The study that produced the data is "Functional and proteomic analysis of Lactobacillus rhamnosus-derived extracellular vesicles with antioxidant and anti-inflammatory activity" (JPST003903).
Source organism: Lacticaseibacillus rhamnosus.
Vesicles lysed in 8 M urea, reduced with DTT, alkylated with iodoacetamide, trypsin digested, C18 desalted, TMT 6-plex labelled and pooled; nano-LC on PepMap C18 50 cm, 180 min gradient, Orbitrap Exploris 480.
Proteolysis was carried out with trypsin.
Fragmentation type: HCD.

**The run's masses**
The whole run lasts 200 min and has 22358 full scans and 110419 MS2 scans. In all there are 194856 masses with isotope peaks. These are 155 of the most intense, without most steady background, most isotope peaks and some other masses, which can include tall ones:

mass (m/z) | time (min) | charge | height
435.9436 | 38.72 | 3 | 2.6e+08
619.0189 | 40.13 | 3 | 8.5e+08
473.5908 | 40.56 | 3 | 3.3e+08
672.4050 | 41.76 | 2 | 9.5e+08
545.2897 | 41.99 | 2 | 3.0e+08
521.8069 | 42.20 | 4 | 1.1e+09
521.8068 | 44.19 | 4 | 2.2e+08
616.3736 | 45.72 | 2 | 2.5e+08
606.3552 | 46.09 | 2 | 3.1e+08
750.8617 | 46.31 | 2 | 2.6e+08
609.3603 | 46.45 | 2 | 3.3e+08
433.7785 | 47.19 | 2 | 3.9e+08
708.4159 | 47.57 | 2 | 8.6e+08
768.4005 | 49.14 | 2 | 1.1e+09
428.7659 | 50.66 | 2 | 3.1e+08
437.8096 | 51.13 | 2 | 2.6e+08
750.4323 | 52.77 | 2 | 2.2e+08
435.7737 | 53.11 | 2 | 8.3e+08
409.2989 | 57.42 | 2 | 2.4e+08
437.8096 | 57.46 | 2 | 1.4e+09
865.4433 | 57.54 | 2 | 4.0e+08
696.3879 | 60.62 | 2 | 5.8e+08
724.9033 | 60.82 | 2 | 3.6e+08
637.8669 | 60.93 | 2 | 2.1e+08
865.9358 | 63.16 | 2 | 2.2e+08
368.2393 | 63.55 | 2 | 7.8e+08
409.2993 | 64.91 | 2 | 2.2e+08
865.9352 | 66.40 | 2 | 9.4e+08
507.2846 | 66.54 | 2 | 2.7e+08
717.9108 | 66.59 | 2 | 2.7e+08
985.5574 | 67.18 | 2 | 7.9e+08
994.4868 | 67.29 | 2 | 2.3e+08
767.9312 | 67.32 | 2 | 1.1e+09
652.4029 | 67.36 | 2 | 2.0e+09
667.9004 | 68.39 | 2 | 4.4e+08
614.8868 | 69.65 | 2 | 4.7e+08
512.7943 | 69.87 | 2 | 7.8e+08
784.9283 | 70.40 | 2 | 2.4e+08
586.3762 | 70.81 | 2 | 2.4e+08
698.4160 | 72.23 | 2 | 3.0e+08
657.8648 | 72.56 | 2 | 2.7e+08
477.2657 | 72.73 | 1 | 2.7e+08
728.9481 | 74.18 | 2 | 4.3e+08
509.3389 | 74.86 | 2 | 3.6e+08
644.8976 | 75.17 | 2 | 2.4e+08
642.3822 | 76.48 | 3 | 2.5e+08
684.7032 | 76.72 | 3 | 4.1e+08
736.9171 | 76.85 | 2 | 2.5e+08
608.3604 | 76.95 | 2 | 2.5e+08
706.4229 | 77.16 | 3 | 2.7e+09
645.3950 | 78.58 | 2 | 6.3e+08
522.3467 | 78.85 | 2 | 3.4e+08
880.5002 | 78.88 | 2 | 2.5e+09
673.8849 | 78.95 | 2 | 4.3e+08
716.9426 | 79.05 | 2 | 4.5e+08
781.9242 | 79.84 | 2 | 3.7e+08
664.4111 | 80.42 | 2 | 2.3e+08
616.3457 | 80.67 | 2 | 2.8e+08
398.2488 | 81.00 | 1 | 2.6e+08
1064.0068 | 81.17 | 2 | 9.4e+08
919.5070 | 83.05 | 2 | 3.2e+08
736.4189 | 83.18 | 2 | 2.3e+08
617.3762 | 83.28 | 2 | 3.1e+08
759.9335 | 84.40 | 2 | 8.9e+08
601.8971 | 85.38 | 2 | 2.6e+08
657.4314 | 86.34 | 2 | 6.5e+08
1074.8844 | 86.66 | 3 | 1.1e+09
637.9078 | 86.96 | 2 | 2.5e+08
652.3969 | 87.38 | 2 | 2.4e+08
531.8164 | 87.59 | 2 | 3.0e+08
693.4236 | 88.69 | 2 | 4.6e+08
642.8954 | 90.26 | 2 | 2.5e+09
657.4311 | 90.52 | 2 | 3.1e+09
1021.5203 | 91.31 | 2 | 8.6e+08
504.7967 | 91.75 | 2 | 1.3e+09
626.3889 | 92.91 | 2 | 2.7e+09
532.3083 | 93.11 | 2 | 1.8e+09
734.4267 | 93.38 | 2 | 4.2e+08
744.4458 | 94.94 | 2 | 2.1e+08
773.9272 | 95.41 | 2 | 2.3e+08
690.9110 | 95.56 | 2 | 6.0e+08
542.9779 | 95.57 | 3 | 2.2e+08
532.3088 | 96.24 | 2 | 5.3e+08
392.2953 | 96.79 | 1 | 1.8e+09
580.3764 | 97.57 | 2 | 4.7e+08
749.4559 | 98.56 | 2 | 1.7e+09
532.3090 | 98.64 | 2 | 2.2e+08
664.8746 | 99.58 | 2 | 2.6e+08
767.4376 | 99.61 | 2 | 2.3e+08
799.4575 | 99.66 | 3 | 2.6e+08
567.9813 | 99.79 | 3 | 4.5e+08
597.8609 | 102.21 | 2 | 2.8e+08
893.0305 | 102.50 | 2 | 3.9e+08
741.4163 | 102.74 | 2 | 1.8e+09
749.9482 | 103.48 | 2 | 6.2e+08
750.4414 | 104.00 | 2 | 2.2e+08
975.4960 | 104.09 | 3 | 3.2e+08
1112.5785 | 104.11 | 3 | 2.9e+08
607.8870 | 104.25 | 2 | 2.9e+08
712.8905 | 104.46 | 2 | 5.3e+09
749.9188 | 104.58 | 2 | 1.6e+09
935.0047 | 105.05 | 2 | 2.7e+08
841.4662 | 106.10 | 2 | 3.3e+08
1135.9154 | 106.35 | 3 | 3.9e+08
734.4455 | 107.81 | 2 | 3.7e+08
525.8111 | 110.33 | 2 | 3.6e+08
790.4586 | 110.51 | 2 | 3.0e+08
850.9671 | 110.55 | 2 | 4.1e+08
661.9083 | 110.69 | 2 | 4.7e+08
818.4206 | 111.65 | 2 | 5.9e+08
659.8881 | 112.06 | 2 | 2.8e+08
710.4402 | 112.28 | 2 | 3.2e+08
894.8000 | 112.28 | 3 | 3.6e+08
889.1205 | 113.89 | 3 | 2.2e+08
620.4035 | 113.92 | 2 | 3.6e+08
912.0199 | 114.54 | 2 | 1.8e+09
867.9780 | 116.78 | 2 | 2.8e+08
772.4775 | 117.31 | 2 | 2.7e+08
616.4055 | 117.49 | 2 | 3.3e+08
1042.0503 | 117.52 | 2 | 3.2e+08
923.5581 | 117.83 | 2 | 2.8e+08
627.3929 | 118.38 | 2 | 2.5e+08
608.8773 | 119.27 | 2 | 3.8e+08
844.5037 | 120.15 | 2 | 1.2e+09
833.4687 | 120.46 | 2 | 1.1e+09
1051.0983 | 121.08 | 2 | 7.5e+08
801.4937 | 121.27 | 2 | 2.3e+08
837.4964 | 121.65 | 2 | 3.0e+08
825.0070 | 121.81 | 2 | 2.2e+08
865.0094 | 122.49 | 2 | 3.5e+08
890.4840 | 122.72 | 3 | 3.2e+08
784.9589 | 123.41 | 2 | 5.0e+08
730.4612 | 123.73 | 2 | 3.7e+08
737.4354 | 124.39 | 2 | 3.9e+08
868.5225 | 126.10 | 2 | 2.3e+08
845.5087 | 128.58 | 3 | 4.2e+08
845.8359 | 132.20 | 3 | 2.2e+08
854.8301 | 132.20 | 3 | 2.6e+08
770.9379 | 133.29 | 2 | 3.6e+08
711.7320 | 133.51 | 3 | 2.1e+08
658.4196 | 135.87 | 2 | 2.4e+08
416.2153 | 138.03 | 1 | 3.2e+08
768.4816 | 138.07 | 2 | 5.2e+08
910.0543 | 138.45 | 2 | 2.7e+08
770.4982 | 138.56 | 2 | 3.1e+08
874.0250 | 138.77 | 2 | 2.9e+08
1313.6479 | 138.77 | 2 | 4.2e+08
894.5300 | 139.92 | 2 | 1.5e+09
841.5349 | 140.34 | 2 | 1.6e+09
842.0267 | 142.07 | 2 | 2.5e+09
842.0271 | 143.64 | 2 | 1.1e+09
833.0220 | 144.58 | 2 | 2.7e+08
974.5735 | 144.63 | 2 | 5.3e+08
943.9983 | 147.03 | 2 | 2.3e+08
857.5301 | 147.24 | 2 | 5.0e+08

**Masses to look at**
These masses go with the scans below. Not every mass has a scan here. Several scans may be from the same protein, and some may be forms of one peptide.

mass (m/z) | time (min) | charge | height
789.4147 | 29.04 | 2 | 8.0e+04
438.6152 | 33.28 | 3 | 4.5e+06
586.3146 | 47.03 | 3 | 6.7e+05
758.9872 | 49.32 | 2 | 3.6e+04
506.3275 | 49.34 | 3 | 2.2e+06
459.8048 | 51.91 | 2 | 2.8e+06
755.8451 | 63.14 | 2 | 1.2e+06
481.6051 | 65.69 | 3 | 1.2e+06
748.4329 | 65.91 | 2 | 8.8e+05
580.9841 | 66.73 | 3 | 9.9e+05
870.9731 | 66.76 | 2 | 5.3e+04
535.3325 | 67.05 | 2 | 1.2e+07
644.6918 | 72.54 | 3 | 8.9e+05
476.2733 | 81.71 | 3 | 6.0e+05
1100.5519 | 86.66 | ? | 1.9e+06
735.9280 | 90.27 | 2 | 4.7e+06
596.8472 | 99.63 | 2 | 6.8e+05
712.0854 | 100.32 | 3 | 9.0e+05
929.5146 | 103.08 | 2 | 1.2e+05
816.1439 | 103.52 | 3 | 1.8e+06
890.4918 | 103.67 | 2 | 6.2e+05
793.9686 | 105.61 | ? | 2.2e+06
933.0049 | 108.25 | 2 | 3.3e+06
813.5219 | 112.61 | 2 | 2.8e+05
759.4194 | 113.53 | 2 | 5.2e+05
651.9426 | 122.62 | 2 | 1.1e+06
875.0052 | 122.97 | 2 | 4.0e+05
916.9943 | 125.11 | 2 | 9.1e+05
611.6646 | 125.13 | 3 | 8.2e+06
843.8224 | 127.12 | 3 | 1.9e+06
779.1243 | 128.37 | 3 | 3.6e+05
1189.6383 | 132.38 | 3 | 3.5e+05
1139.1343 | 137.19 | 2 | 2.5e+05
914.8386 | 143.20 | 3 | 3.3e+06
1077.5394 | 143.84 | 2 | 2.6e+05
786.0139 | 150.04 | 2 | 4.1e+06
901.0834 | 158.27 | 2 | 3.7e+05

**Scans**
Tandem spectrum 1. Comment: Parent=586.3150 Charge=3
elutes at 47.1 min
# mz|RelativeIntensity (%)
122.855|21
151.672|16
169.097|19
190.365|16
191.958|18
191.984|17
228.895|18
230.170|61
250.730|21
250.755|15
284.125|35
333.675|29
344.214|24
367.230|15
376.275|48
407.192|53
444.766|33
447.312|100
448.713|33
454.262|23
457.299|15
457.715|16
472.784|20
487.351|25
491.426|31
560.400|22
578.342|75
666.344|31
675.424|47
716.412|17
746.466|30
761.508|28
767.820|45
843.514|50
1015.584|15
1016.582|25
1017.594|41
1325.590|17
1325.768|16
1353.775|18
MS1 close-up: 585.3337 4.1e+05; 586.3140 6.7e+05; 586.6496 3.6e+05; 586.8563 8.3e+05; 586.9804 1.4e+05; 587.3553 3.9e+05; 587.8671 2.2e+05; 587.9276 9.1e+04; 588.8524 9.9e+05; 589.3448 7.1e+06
Ion assignments: {"169.097": "PA internal", "230.170": "intact tag", "284.125": "PAD internal", "333.675": "b4 2+", "367.230": "b1", "376.275": "y1", "407.192": "b5 2+", "447.312": "y2", "448.713": "b6-H2O 2+", "454.262": "b2", "457.715": "b6 2+", "472.784": "y7 2+", "560.400": "y3", "666.344": "b4", "675.424": "y4", "746.466": "y5", "843.514": "y6"}
Shortlist:
  (tmt)-HSPDM(ox)TPADIAK(tmt) - near certain, 99%

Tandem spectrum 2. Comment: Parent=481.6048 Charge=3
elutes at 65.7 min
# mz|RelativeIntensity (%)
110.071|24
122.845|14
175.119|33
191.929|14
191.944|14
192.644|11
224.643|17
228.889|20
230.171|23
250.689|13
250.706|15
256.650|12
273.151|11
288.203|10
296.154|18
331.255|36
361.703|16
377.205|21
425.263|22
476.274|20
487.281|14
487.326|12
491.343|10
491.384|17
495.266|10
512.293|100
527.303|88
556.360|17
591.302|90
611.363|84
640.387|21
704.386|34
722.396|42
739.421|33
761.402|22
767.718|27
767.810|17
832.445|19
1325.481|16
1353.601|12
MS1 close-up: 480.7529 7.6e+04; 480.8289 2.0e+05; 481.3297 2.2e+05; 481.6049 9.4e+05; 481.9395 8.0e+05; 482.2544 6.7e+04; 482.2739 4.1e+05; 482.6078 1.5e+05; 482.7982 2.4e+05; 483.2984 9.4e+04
Ion assignments: {"110.071": "imm H", "175.119": "y1", "230.171": "intact tag", "256.650": "y4 2+", "288.203": "y2", "361.703": "y6-NH3 2+", "377.205": "b1", "425.263": "y3", "476.274": "b2", "495.266": "y4-NH3", "512.293": "y4", "527.303": "b3-CH4SO", "591.302": "b3", "611.363": "y5", "640.387": "b4-CH4SO", "704.386": "b4", "722.396": "y6-NH3", "739.421": "y6", "832.445": "b5"}
Shortlist:
  (tmt)-M(ox)VDIQVSHLR - near certain, 99%

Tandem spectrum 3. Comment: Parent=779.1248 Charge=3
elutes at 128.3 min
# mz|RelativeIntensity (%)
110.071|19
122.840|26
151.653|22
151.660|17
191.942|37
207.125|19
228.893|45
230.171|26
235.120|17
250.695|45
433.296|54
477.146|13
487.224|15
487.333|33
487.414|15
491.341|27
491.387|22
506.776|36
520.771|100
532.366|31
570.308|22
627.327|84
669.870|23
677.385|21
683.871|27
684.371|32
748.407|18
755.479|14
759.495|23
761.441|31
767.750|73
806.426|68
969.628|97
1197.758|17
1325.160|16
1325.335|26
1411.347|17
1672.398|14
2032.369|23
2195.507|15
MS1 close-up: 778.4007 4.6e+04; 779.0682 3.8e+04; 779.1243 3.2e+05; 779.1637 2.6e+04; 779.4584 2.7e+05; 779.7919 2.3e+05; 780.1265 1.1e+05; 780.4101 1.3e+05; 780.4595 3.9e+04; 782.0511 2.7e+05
Ion assignments: {"110.071": "imm H", "207.125": "PH-CO internal", "230.171": "intact tag", "235.120": "PH internal", "433.296": "y2", "520.771": "b7 2+", "532.366": "y3", "570.308": "b8 2+", "627.327": "b9 2+", "677.385": "b4", "683.871": "b10 2+", "684.371": "b10 2+ 13C", "759.495": "y5", "806.426": "b5", "969.628": "y7"}
Shortlist:
  (tmt)-GYVQEPHVNLPLNLVGK(tmt) - near certain, 99%

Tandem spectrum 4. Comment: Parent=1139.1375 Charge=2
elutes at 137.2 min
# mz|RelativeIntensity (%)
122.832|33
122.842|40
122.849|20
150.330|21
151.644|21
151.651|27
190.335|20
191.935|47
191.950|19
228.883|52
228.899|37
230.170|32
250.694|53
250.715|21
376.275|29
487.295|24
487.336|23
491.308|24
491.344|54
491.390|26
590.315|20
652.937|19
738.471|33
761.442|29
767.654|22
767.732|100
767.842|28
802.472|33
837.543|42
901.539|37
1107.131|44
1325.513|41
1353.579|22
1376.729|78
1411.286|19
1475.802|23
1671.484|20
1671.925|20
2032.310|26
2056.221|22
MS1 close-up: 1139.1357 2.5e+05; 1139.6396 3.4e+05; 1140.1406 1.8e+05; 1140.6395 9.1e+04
Ion assignments: {"230.170": "intact tag", "376.275": "y1", "590.315": "b4", "738.471": "b6-CH4SO", "802.472": "b6", "837.543": "b7-CH4SO", "901.539": "b7", "1107.131": "parent-CH4SO 2+", "1376.729": "y10", "1475.802": "y11"}
Shortlist:
  (tmt)-AM(ox)AAVLVPGDNDEILFK(tmt) - toss-up, 50%

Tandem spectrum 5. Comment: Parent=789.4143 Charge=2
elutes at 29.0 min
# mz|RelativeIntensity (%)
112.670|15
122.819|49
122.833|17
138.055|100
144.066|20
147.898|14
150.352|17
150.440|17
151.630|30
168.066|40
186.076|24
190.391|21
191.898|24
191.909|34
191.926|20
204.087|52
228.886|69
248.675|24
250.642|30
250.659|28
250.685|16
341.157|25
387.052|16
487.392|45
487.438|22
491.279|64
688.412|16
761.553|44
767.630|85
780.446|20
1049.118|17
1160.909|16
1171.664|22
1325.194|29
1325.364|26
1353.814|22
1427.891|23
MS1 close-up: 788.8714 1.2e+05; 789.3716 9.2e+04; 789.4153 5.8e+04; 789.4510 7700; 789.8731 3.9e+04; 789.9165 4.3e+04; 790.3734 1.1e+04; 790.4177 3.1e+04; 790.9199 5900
Ion assignments: no ion series assigned
Shortlist: no peptide assigned

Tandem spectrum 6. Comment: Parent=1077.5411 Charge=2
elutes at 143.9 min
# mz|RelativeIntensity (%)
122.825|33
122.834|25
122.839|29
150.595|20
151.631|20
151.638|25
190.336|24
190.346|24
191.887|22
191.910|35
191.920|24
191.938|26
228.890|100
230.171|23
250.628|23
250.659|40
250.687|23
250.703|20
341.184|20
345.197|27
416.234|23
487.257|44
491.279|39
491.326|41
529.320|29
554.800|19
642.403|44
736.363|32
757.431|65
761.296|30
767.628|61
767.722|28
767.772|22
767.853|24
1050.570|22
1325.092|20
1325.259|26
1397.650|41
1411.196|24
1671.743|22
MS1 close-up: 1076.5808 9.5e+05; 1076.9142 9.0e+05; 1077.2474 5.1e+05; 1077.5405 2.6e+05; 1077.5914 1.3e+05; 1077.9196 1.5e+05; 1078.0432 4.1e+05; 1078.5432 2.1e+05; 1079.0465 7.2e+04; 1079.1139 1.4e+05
Ion assignments: {"230.171": "intact tag", "345.197": "b1", "416.234": "b2", "529.320": "b3", "642.403": "b4", "736.363": "y6", "757.431": "b5", "1397.650": "y12"}
Shortlist:
  (tmt)-DALLN(deam)GVWGFDYPAETR - very likely, 85%

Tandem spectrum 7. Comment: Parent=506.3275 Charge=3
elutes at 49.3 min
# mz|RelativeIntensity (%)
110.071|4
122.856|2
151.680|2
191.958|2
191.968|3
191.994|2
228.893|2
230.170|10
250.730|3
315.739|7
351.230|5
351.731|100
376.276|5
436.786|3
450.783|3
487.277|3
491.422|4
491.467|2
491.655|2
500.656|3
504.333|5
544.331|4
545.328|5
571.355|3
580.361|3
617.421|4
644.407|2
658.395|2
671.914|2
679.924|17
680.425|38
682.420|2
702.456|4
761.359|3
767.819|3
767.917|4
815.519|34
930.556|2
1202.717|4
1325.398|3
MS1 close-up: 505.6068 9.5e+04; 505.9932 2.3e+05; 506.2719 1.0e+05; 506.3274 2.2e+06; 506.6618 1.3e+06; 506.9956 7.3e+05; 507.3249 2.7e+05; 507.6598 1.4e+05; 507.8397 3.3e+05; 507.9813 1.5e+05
Ion assignments: {"230.170": "intact tag", "351.230": "y4-NH3 2+", "351.731": "b2 2+", "376.276": "y1", "450.783": "b4 2+", "500.656": "parent-NH3 3+", "504.333": "y2", "571.355": "b6 2+", "617.421": "y3", "702.456": "b2", "815.519": "y5", "930.556": "y6"}
Shortlist:
  (tmt)-K(tmt)DPTLQK(tmt) - near certain, 98%

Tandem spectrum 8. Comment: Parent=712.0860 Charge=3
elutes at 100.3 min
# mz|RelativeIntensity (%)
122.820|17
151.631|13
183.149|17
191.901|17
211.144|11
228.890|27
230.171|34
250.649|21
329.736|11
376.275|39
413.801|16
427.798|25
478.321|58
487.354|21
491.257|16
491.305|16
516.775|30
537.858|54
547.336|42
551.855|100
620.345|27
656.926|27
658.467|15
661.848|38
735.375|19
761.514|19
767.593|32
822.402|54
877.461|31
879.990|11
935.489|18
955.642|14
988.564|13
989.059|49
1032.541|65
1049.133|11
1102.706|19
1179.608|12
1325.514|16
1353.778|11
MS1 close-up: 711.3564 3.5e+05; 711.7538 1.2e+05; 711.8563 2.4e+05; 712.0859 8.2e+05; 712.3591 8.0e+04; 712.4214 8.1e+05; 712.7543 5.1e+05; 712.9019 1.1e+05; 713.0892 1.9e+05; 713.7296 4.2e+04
Ion assignments: {"183.149": "PL-CO internal", "211.144": "PL internal", "230.171": "intact tag", "329.736": "b2 2+", "376.275": "y1", "427.798": "b4 2+", "478.321": "b5 2+", "491.305": "y2", "516.775": "y7 2+", "551.855": "b6 2+", "620.345": "y3", "656.926": "b8 2+", "658.467": "b2", "735.375": "y4", "822.402": "y5", "879.990": "b12 2+", "935.489": "y6", "955.642": "b5", "1032.541": "y7", "1102.706": "b6", "1179.608": "y8"}
Shortlist:
  (tmt)-AK(tmt)PVTFPLSDEDK(tmt) - near certain, 99%

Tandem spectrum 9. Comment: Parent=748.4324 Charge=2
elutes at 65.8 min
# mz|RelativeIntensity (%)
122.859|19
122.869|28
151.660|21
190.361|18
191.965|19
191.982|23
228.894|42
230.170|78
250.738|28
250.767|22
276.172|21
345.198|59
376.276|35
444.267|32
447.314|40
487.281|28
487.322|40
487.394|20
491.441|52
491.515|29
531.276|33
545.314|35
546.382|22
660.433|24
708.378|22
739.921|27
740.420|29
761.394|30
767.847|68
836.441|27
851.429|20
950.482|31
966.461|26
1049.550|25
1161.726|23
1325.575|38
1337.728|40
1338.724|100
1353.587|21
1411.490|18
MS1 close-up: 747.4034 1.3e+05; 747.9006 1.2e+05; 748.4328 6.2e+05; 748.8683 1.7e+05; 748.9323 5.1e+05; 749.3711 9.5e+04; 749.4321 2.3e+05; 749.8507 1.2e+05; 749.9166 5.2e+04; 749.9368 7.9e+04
Ion assignments: {"230.170": "intact tag", "345.198": "b1", "376.276": "y1", "444.267": "b2", "447.314": "y2", "545.314": "b3", "546.382": "y3", "660.433": "y4", "708.378": "b4", "739.921": "parent-NH3 2+", "740.420": "parent-NH3 2+ 13C", "836.441": "b5", "950.482": "b6", "1049.550": "b7"}
Shortlist:
  (tmt)-DVTYQNVAK(tmt) - near certain, 99%

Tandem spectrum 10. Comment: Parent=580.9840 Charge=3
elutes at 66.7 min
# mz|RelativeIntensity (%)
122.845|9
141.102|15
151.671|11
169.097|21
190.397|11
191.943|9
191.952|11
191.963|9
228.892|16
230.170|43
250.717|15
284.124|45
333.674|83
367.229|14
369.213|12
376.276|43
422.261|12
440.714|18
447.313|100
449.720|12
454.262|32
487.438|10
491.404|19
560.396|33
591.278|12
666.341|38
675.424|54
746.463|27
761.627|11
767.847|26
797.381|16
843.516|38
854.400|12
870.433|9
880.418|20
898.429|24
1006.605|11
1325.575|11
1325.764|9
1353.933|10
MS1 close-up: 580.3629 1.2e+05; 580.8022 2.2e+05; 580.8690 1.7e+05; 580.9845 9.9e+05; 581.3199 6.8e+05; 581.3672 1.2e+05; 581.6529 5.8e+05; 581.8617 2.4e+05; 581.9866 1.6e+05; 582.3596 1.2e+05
Compared with scan 1, the neutral mass is about 15.99 Da lighter. Recurring here: that scan's b4, b4 2+, y1, y2, y3, y4, y5 and y6. Shifted by that mass, divided by the ion's charge: that scan's b6 2+ to 449.720.
Ion assignments: {"141.102": "PA-CO internal", "169.097": "PA internal", "230.170": "intact tag", "284.124": "PAD internal", "333.674": "b4 2+", "367.229": "b1", "376.276": "y1", "422.261": "y6 2+", "440.714": "b6-H2O 2+", "447.313": "y2", "449.720": "b6 2+", "454.262": "b2", "560.396": "y3", "591.278": "b9 2+", "666.341": "b4", "675.424": "y4", "746.463": "y5", "797.381": "b5", "843.516": "y6", "870.433": "a6", "880.418": "b6-H2O", "898.429": "b6"}
Shortlist:
  (tmt)-HSPDMTPADIAK(tmt) - near certain, 99%

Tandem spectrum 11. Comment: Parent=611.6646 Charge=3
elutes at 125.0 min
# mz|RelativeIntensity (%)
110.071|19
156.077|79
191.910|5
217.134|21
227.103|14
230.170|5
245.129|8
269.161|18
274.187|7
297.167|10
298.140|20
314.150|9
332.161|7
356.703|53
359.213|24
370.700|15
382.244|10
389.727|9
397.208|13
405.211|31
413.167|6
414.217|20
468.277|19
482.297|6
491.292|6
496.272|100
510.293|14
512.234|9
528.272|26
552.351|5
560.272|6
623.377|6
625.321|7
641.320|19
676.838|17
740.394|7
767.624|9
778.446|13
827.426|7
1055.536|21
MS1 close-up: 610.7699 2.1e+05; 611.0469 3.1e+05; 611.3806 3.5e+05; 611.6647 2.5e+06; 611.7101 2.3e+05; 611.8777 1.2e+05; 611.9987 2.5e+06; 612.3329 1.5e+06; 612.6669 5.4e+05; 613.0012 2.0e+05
Ion assignments: {"110.071": "imm H", "156.077": "y1", "217.134": "PF-CO internal", "227.103": "PE internal", "230.170": "intact tag", "245.129": "PF internal", "269.161": "y2", "297.167": "b3 2+", "298.140": "PEA internal", "314.150": "PFS-H2O internal", "332.161": "PFS internal", "359.213": "b1", "370.700": "b4 2+", "382.244": "y3", "389.727": "y7 2+", "397.208": "PEAV internal", "405.211": "b5-H2O 2+", "413.167": "DPEA internal", "414.217": "b5 2+", "468.277": "a2", "496.272": "b2", "510.293": "PEAVL internal", "528.272": "b7 2+", "552.351": "y5", "560.272": "PFSID internal", "623.377": "PEAVLI internal", "641.320": "b9 2+", "676.838": "b10 2+", "740.394": "b4", "778.446": "y7", "827.426": "b5", "1055.536": "b7"}
Shortlist:
  (tmt)-EHPFSIDPEAVLIH - near certain, 99%

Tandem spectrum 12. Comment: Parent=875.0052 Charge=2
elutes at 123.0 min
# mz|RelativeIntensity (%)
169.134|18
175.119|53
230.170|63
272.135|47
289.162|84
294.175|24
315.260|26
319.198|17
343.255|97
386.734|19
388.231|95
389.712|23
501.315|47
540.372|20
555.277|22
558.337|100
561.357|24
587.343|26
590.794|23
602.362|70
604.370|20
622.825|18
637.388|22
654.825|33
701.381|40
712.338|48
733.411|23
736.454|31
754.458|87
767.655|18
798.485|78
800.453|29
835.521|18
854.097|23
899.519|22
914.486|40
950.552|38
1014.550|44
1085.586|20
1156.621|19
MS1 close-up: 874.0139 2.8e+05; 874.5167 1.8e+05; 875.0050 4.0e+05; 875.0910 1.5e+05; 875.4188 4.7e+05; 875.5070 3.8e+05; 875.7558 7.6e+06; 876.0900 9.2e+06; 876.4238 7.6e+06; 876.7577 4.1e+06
Ion assignments: {"230.170": "intact tag", "561.357": "y4", "733.411": "b5"}
Shortlist:
  (tmt)-GEFVAIIGGN(deam)GAGK(tmt) - long shot, 10%
  (tmt)-GEFVAIIGGNGAGK(tmt) picked at isotope +1 - long shot, 10%
  (tmt)-ILNVEK(tmt)ASMER picked at isotope +1 - long shot, 5%

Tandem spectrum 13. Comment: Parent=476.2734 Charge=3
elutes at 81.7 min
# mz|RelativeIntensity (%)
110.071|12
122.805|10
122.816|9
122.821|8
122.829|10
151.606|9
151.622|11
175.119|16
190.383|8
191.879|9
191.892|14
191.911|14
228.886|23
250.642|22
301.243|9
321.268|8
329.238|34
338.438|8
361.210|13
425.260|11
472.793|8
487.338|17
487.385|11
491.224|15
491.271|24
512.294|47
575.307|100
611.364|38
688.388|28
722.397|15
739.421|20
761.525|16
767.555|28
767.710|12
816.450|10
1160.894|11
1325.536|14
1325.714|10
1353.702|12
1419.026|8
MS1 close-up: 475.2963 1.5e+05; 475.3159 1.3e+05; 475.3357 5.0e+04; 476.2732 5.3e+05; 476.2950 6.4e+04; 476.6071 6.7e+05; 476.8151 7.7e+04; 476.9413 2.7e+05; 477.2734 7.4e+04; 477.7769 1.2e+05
Compared with scan 2, this peptide measures about 15.99 Da lighter. Shared peaks include scan 2's y1, y3, y4, y5 and y6. Shifted by that mass: scan 2's b1 to 361.210, b3 to 575.307, b4 to 688.388, b5 to 816.450.
Ion assignments: {"110.071": "imm H", "175.119": "y1", "361.210": "b1", "425.260": "y3", "512.294": "y4", "575.307": "b3", "611.364": "y5", "688.388": "b4", "722.397": "y6-NH3", "739.421": "y6", "816.450": "b5"}
Shortlist:
  (tmt)-MVDIQVSHLR - near certain, 99%

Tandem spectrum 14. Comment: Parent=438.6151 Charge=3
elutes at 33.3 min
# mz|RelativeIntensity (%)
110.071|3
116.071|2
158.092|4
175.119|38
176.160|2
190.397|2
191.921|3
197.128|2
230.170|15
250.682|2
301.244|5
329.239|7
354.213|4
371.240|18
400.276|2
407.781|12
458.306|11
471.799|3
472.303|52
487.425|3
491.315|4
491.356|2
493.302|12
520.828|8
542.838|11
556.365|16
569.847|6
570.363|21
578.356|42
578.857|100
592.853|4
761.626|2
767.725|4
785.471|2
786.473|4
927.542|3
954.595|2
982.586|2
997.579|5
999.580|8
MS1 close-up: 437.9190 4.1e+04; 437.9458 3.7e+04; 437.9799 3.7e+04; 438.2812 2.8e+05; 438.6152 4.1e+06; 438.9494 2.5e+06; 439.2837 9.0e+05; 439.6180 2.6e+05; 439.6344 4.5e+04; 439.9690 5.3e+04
Ion assignments: {"158.092": "y1-NH3", "175.119": "y1", "197.128": "PV internal", "230.170": "intact tag", "301.244": "a1", "329.239": "b1", "354.213": "y3-NH3", "371.240": "y3", "400.276": "b2", "407.781": "b4 2+", "472.303": "b5 2+", "493.302": "y7 2+", "520.828": "b6 2+", "570.363": "b7 2+"}
Shortlist:
  (tmt)-VAGK(tmt)EPVR - near certain, 99%

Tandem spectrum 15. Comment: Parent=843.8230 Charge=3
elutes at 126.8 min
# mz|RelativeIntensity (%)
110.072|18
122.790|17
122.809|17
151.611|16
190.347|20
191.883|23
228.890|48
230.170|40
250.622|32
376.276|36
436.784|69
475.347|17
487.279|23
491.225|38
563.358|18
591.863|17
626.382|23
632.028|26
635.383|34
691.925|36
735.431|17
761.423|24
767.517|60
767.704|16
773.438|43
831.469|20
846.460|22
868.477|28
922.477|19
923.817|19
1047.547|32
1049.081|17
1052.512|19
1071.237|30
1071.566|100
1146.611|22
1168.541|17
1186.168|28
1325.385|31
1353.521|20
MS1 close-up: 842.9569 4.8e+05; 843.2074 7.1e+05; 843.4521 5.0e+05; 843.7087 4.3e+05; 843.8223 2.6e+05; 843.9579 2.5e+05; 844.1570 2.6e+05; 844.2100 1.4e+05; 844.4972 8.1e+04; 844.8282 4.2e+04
Ion assignments: {"230.170": "intact tag", "436.784": "b4 2+", "563.358": "b7 2+", "591.863": "b8 2+", "626.382": "b9-H2O 2+", "635.383": "b9 2+", "691.925": "b10 2+", "831.469": "y8", "1047.547": "y10", "1146.611": "y11"}
Shortlist:
  (tmt)-IK(tmt)GDGPVGSIVTDGTQLGTVR picked at isotope +1 - very likely, 90%

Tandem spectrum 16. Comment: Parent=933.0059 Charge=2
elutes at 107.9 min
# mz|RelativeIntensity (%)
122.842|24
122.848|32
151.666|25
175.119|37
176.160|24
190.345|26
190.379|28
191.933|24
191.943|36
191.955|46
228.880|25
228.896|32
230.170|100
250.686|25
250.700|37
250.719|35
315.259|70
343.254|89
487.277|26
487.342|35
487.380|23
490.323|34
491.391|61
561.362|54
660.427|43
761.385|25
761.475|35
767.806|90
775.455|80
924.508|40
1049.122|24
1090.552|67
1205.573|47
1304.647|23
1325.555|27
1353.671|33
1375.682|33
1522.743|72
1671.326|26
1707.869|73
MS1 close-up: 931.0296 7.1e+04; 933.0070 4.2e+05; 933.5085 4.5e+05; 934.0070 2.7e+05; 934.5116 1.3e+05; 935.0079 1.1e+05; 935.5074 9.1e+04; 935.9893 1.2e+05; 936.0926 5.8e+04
Ion assignments: {"175.119": "y1", "230.170": "intact tag", "315.259": "a1", "343.254": "b1", "490.323": "b2", "561.362": "b3", "660.427": "b4", "775.455": "b5", "1090.552": "y10", "1205.573": "y11", "1304.647": "y12", "1375.682": "y13", "1522.743": "y14"}
Shortlist:
  (tmt)-IFAVDATQTVSEAQR - very likely, 90%

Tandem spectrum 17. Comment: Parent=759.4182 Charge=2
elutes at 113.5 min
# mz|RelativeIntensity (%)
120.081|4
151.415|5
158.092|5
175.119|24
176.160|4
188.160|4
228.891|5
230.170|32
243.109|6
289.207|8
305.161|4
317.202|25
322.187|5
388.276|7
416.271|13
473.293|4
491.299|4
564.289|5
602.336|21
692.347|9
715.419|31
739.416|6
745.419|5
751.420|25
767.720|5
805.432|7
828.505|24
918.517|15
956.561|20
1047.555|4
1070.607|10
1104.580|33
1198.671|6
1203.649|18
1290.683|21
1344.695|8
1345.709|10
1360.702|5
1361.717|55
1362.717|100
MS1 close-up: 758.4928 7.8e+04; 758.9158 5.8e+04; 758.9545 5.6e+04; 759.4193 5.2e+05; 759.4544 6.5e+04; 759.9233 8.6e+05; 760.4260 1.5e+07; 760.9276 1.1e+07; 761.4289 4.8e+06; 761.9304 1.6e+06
Ion assignments: {"158.092": "y1-NH3", "175.119": "y1", "230.170": "intact tag"}
Shortlist:
  (tmt)-LGAEMGLLSGGQR - toss-up, 60%

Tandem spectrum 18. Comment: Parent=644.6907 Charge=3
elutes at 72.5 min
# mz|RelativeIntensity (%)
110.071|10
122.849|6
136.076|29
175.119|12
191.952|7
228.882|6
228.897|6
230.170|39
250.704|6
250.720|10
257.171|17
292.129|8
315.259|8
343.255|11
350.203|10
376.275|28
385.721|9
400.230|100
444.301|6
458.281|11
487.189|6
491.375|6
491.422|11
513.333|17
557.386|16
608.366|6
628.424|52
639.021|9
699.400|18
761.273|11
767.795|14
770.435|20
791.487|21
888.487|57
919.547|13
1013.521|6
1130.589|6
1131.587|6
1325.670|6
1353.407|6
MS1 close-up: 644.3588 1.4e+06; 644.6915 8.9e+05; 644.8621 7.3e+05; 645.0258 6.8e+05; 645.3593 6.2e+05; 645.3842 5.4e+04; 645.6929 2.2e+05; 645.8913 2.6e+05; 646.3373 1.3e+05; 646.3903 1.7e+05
Ion assignments: {"110.071": "imm H", "136.076": "imm Y", "230.170": "intact tag", "257.171": "y2 2+", "292.129": "YQ internal", "315.259": "a1", "343.255": "b1", "350.203": "y4 2+", "376.275": "y1", "385.721": "y5 2+", "444.301": "b2", "513.333": "y2", "557.386": "b3", "628.424": "b4", "639.021": "parent-NH3 3+", "699.400": "y4", "770.435": "y5", "791.487": "b5", "919.547": "b6", "1013.521": "y7"}
Shortlist:
  (tmt)-ITIAYQNEAGEHK(tmt) - near certain, 99%

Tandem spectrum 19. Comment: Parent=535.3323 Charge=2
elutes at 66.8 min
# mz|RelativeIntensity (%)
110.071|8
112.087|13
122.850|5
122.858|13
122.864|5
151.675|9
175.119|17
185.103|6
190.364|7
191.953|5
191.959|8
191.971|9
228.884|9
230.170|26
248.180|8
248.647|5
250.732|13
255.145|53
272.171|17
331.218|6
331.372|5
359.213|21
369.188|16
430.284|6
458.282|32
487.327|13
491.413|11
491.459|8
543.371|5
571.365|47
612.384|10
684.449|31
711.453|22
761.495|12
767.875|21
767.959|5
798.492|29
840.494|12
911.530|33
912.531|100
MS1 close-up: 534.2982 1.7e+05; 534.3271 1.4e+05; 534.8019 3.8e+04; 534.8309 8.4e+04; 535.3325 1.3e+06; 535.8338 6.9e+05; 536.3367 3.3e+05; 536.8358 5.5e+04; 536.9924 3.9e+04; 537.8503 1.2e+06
Ion assignments: {"112.087": "imm R-NH3", "175.119": "y1", "230.170": "intact tag", "255.145": "y2-NH3", "272.171": "y2", "331.218": "a1", "359.213": "b1", "369.188": "y3-NH3", "430.284": "a2", "458.282": "b2", "543.371": "a3", "571.365": "b3", "612.384": "y5", "684.449": "b4", "711.453": "y6", "798.492": "b5"}
Shortlist:
  (tmt)-EVLINPR - near certain, 99%

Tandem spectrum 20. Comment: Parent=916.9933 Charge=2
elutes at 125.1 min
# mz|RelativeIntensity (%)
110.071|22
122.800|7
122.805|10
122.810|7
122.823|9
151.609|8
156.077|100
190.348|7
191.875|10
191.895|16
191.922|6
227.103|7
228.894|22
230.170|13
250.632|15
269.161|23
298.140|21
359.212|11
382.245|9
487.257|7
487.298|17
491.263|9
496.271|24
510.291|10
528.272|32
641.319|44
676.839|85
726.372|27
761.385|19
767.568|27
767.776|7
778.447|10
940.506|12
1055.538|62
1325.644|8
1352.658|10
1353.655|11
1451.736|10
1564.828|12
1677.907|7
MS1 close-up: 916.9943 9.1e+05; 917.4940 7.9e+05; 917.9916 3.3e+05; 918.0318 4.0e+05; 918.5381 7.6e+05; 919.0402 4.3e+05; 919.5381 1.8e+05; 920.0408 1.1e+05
Same neutral mass as scan 11, at another charge and at about the same time. Shared peaks include that scan's b7, b7 2+, b9 2+, b10 2+, y1, y2, y3 and y7.
Ion assignments: {"110.071": "imm H", "156.077": "y1", "227.103": "PE internal", "230.170": "intact tag", "269.161": "y2", "298.140": "PEA internal", "359.212": "b1", "382.245": "y3", "496.271": "b2", "510.291": "PEAVL internal", "528.272": "b7 2+", "641.319": "b9 2+", "676.839": "b10 2+", "726.372": "b11 2+", "778.447": "y7", "940.506": "b6", "1055.538": "b7", "1352.658": "b10", "1353.655": "b10 13C", "1451.736": "b11", "1564.828": "b12", "1677.907": "b13"}
Shortlist:
  (tmt)-EHPFSIDPEAVLIH - near certain, 99%

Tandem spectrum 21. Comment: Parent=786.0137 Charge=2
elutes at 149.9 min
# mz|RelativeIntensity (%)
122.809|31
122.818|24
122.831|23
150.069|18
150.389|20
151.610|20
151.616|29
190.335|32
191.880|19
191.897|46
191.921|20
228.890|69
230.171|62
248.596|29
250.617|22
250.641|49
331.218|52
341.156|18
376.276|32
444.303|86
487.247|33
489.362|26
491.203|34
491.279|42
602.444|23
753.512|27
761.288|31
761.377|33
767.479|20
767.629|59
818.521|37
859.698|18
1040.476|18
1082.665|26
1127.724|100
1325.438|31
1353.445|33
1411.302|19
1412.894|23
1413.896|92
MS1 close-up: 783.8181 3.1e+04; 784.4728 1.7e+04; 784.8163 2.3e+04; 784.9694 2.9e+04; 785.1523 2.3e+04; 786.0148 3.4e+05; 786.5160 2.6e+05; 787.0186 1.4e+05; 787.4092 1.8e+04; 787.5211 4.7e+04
Ion assignments: {"230.171": "intact tag", "331.218": "b1", "376.276": "y1", "444.303": "b2", "489.362": "y2", "602.444": "y3", "753.512": "b5", "818.521": "y5", "1082.665": "b8", "1127.724": "y8"}
Shortlist:
  (tmt)-TLPLVSELLK(tmt) - near certain, 99%

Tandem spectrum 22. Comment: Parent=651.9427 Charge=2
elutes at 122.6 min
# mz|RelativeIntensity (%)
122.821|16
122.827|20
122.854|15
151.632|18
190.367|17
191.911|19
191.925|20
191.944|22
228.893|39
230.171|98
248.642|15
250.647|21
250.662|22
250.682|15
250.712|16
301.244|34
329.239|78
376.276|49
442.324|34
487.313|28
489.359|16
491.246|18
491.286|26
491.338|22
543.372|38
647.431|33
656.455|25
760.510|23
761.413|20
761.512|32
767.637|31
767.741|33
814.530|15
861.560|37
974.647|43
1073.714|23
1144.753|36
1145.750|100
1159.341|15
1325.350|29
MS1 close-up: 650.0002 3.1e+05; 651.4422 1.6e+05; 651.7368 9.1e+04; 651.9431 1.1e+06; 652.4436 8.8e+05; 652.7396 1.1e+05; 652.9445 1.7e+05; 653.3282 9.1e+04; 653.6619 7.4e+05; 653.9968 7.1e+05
Ion assignments: {"230.171": "intact tag", "301.244": "a1", "329.239": "b1", "376.276": "y1", "442.324": "b2", "489.359": "y2", "543.372": "b3", "647.431": "y4", "656.455": "b4", "760.510": "y5", "814.530": "b6", "861.560": "y6", "974.647": "y7"}
Shortlist:
  (tmt)-VITLSALK(tmt) - near certain, 99%

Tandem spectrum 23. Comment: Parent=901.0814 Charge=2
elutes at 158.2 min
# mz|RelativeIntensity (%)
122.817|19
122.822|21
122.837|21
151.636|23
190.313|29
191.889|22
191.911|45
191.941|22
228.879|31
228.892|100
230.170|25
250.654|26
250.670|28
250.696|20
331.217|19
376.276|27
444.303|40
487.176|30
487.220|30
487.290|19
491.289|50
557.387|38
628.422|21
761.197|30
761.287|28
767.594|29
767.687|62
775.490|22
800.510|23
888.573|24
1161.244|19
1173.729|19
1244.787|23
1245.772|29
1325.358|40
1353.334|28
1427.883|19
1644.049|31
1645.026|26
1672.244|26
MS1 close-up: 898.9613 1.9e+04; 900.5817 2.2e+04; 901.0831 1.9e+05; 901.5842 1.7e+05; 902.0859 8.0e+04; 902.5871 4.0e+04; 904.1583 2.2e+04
Ion assignments: {"230.170": "intact tag", "331.217": "b1", "376.276": "y1", "444.303": "b2", "557.387": "b3", "628.422": "b4", "775.490": "y6", "800.510": "b6", "888.573": "y7", "1244.787": "y11"}
Shortlist:
  (tmt)-TLIATALLAASGLK(tmt) - near certain, 99%

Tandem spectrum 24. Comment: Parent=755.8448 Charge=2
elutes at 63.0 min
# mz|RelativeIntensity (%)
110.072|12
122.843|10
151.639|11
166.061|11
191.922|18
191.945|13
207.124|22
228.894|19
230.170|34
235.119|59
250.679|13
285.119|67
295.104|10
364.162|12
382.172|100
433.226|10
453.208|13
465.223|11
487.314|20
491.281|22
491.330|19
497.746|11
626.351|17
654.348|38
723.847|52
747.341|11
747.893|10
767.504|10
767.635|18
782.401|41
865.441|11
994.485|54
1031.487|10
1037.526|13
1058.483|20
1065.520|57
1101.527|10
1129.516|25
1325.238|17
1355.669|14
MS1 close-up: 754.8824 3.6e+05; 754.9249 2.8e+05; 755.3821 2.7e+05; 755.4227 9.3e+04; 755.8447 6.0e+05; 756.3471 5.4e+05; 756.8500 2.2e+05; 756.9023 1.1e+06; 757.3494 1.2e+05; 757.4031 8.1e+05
Ion assignments: {"110.072": "imm H", "230.170": "intact tag", "285.119": "y2", "364.162": "y3-H2O", "382.172": "y3", "453.208": "y4", "491.281": "b3", "626.351": "a4", "654.348": "b4", "723.847": "parent-CH4SO 2+", "782.401": "b5", "865.441": "b6-CH4SO", "994.485": "b7-CH4SO", "1058.483": "b7", "1065.520": "b8-CH4SO", "1101.527": "a8", "1129.516": "b8"}
Shortlist:
  (tmt)-GFGYQM(ox)EAPHE - very likely, 90%

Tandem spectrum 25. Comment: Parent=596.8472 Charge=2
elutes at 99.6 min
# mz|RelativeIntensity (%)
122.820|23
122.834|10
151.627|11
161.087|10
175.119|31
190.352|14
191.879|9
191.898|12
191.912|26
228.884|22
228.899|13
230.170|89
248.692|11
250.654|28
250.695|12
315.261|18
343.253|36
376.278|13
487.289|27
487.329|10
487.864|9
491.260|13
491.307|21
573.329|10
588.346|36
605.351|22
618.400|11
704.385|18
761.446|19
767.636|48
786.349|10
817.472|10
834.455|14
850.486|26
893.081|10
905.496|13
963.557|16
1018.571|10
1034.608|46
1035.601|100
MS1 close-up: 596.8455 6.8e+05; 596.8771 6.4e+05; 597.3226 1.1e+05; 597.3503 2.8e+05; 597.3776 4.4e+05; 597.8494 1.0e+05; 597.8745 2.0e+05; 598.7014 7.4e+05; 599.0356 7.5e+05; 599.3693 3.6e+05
Ion assignments: {"175.119": "y1", "230.170": "intact tag", "588.346": "y5", "605.351": "b3", "834.455": "b5", "905.496": "b6", "1018.571": "b7"}
Shortlist:
  (tmt)-FLDTQALR - toss-up, 60%

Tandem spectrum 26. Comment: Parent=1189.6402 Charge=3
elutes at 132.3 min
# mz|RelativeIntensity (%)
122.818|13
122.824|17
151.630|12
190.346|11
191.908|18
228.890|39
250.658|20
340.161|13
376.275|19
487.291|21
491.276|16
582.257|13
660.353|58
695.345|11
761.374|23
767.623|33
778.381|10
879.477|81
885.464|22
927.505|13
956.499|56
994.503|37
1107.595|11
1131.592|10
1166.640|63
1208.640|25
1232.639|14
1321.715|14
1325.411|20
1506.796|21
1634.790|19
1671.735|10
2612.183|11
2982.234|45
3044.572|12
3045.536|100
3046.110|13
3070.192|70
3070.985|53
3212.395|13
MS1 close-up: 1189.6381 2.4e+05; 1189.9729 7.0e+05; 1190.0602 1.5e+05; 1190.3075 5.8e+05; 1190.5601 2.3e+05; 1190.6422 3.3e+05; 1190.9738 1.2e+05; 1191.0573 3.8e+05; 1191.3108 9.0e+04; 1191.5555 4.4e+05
Ion assignments: {"340.161": "PGNA internal", "376.275": "y1", "660.353": "b4", "879.477": "y5", "885.464": "b6", "956.499": "b7", "994.503": "y6", "1107.595": "y7", "1166.640": "b9", "1208.640": "y8", "1321.715": "y9", "1506.796": "y11"}
Shortlist:
  (tmt)-SQSQPQAPLPGNANQITVGQITIDPENYK(tmt) - very likely, 90%

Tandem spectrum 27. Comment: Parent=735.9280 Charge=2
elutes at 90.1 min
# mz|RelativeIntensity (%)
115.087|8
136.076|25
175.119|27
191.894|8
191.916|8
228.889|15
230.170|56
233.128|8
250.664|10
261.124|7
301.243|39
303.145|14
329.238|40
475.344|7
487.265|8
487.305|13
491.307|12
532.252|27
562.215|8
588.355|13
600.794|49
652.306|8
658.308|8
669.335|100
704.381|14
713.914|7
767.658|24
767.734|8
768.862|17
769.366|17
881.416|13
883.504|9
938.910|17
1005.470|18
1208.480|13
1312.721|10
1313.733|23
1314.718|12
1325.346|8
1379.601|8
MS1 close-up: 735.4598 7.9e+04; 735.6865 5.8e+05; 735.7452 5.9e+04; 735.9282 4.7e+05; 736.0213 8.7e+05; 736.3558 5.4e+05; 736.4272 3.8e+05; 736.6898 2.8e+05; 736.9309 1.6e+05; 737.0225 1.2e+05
Ion assignments: {"175.119": "y1", "230.170": "intact tag", "487.305": "b3", "588.355": "b4", "883.504": "y7"}
Shortlist:
  (tmt)-SGLTPEQIIQR - toss-up, 60%

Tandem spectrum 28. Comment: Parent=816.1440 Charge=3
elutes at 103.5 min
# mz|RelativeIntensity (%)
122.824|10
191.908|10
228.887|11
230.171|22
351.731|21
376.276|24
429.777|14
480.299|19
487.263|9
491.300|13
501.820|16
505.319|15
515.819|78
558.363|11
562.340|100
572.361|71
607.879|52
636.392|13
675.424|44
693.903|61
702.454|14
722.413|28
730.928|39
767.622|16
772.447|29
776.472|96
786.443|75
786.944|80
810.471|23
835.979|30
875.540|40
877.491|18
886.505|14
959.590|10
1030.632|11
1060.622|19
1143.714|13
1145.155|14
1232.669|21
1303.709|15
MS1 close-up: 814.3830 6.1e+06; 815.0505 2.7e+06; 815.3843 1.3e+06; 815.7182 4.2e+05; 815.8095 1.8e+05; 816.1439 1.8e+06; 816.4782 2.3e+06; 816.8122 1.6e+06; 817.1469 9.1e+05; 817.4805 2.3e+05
Ion assignments: {"230.171": "intact tag", "351.731": "b2 2+", "376.276": "y1", "429.777": "b4 2+", "480.299": "b5 2+", "505.319": "y2", "515.819": "b6 2+", "562.340": "y3", "572.361": "b7 2+", "607.879": "b8 2+", "636.392": "b9 2+", "675.424": "y4", "693.903": "b10 2+", "702.454": "b2", "722.413": "b11 2+", "776.472": "y5", "786.443": "b12 2+", "786.944": "b12 2+ 13C", "810.471": "parent-NH3 3+", "835.979": "b13 2+", "875.540": "y6", "877.491": "b14-H2O 2+", "886.505": "b14 2+", "959.590": "b5", "1030.632": "b6", "1060.622": "y8", "1143.714": "b7", "1232.669": "y10", "1303.709": "y11"}
Shortlist:
  (tmt)-K(tmt)DGVTALAGDGQVTLGEK(tmt) - near certain, 99%

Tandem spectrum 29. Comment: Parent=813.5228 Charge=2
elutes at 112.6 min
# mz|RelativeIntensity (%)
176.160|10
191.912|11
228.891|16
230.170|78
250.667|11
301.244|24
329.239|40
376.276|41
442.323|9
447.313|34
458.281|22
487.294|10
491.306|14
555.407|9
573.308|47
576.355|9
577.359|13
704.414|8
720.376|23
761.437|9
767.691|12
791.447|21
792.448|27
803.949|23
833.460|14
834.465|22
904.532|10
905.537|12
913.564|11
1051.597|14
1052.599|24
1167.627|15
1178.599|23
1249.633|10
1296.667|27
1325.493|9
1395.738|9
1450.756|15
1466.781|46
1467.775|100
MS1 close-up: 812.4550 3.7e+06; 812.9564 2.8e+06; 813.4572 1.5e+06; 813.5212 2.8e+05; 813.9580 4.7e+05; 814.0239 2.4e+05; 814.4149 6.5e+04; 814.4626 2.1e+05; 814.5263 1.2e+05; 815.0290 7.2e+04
Ion assignments: no ion series assigned
Shortlist: no confident match

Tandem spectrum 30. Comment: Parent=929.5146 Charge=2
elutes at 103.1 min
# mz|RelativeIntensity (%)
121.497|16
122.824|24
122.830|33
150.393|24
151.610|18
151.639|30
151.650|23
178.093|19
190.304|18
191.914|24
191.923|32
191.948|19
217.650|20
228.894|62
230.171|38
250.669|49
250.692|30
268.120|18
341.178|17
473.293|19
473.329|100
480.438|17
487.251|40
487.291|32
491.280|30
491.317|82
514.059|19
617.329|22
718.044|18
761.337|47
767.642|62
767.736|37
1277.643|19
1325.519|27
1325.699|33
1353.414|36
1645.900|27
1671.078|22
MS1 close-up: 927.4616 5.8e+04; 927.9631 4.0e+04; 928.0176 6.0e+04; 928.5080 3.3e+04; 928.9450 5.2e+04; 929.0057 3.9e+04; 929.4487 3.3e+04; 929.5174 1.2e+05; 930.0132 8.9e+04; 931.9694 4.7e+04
Ion assignments: no ion series assigned
Shortlist: unidentified

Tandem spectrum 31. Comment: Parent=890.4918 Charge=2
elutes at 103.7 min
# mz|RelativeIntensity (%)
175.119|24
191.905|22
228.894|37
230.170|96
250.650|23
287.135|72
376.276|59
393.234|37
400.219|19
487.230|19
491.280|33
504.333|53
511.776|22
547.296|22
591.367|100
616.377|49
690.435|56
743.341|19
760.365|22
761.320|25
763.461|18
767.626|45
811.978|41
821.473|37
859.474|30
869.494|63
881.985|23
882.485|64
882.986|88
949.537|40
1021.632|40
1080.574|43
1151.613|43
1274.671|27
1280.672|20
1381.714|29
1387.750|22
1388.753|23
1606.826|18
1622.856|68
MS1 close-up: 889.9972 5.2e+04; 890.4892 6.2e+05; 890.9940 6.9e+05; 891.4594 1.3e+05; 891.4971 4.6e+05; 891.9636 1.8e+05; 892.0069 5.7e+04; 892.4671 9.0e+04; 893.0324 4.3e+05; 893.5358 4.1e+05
Ion assignments: {"175.119": "y1", "230.170": "intact tag", "393.234": "b1", "616.377": "y5", "763.461": "b5", "881.985": "parent-NH3 2+", "1274.671": "y12", "1387.750": "y13", "1388.753": "y13 13C"}
Shortlist:
  (tmt)-YLSGIQTGDQVTLR - very likely, 90%

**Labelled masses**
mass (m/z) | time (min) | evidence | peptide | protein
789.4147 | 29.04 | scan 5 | unknown | -
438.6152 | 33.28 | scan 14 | (tmt)-VAGK(tmt)EPVR | hslO
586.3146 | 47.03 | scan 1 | (tmt)-HSPDM(ox)TPADIAK(tmt) | hslV
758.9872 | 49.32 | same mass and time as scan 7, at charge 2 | (tmt)-K(tmt)DPTLQK(tmt) | hslV
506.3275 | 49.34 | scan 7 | (tmt)-K(tmt)DPTLQK(tmt) | hslV
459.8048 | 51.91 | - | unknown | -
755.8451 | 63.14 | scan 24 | (tmt)-GFGYQM(ox)EAPHE | DNA-binding response regulator (A0AAX0K2M7)
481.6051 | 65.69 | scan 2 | (tmt)-M(ox)VDIQVSHLR | DNA-binding response regulator (A0AAX0K2M7)
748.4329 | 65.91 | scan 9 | (tmt)-DVTYQNVAK(tmt) | ABC transporter ATP-binding protein (A0AAP8IZA6)
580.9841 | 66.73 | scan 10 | (tmt)-HSPDMTPADIAK(tmt) | hslV
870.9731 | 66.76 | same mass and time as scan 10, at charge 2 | (tmt)-HSPDMTPADIAK(tmt) | hslV
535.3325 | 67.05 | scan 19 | (tmt)-EVLINPR | def
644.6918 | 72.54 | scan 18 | (tmt)-ITIAYQNEAGEHK(tmt) | def
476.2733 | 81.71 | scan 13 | (tmt)-MVDIQVSHLR | DNA-binding response regulator (A0AAX0K2M7)
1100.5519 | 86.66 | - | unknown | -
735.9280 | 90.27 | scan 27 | (tmt)-SGLTPEQIIQR (uncertain) | hslO, if the peptide is right
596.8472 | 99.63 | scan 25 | (tmt)-FLDTQALR (uncertain) | hslO, if the peptide is right
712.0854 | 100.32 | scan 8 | (tmt)-AK(tmt)PVTFPLSDEDK(tmt) | def
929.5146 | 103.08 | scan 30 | unknown | -
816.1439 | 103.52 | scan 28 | (tmt)-K(tmt)DGVTALAGDGQVTLGEK(tmt) | hslV
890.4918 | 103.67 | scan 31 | (tmt)-YLSGIQTGDQVTLR | Beta-lactamase family protein (A0A7Y7UI57)
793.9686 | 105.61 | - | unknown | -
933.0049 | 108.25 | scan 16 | (tmt)-IFAVDATQTVSEAQR | hslO
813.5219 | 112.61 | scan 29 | unknown | -
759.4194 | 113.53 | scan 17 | (tmt)-LGAEMGLLSGGQR (uncertain) | ABC transporter ATP-binding protein (A0AAP8IZA6), if the peptide is right
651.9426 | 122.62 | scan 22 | (tmt)-VITLSALK(tmt) | Beta-lactamase family protein (A0A7Y7UI57)
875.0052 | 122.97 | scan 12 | (tmt)-GEFVAIIGGN(deam)GAGK(tmt) (only a guess) | ABC transporter ATP-binding protein (A0AAP8IZA6), if the peptide is right
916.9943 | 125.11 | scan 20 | (tmt)-EHPFSIDPEAVLIH | def
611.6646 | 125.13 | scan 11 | (tmt)-EHPFSIDPEAVLIH | def
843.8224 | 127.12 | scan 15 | (tmt)-IK(tmt)GDGPVGSIVTDGTQLGTVR picked at isotope +1 | hslO
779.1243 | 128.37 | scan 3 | (tmt)-GYVQEPHVNLPLNLVGK(tmt) | hslO
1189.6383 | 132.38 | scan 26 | (tmt)-SQSQPQAPLPGNANQITVGQITIDPENYK(tmt) | DNA-binding response regulator (A0AAX0K2M7)
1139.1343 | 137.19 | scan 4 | (tmt)-AM(ox)AAVLVPGDNDEILFK(tmt) (uncertain) | def, if the peptide is right
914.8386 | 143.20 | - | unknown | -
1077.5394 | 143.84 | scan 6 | (tmt)-DALLN(deam)GVWGFDYPAETR | DNA-binding response regulator (A0AAX0K2M7)
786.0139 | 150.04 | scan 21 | (tmt)-TLPLVSELLK(tmt) | hslO
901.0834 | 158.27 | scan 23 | (tmt)-TLIATALLAASGLK(tmt) | hslO

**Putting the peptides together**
- Scans 1, 7, 10 and 28: 3 peptides of ATP-dependent protease subunit HslV (hslV, A0A0D6UCD4). These scans cover residues 9-26, 86-92 and 141-152 of its 174 residues.
- Scans 2, 6, 13, 24 and 26: 4 peptides of DNA-binding response regulator (BWR10_04240, A0AAX0K2M7). These scans cover residues 120-148, 180-206 and 224-234 of its 234 residues.
- Scans 3, 14, 15, 16, 21 and 23: 6 peptides of 33 kDa chaperonin (hslO, A0AAP8LVA7). These scans cover residues 17-31, 46-59, 69-106, 200-209 and 221-228 of its 294 residues. Scans 25 and 27 may belong here too.
- Scans 8, 11, 18, 19 and 20: 4 peptides of Peptide deformylase (def, A0A0E3CMX9). These scans cover residues 19-31, 88-94, 128-140 and 171-184 of its 184 residues. Scan 4 may belong here too.
- Scans 22 and 31: 2 peptides of Beta-lactamase family protein (HWN39_06045, A0A7Y7UI57). These scans cover residues 155-168 and 310-317 of its 386 residues.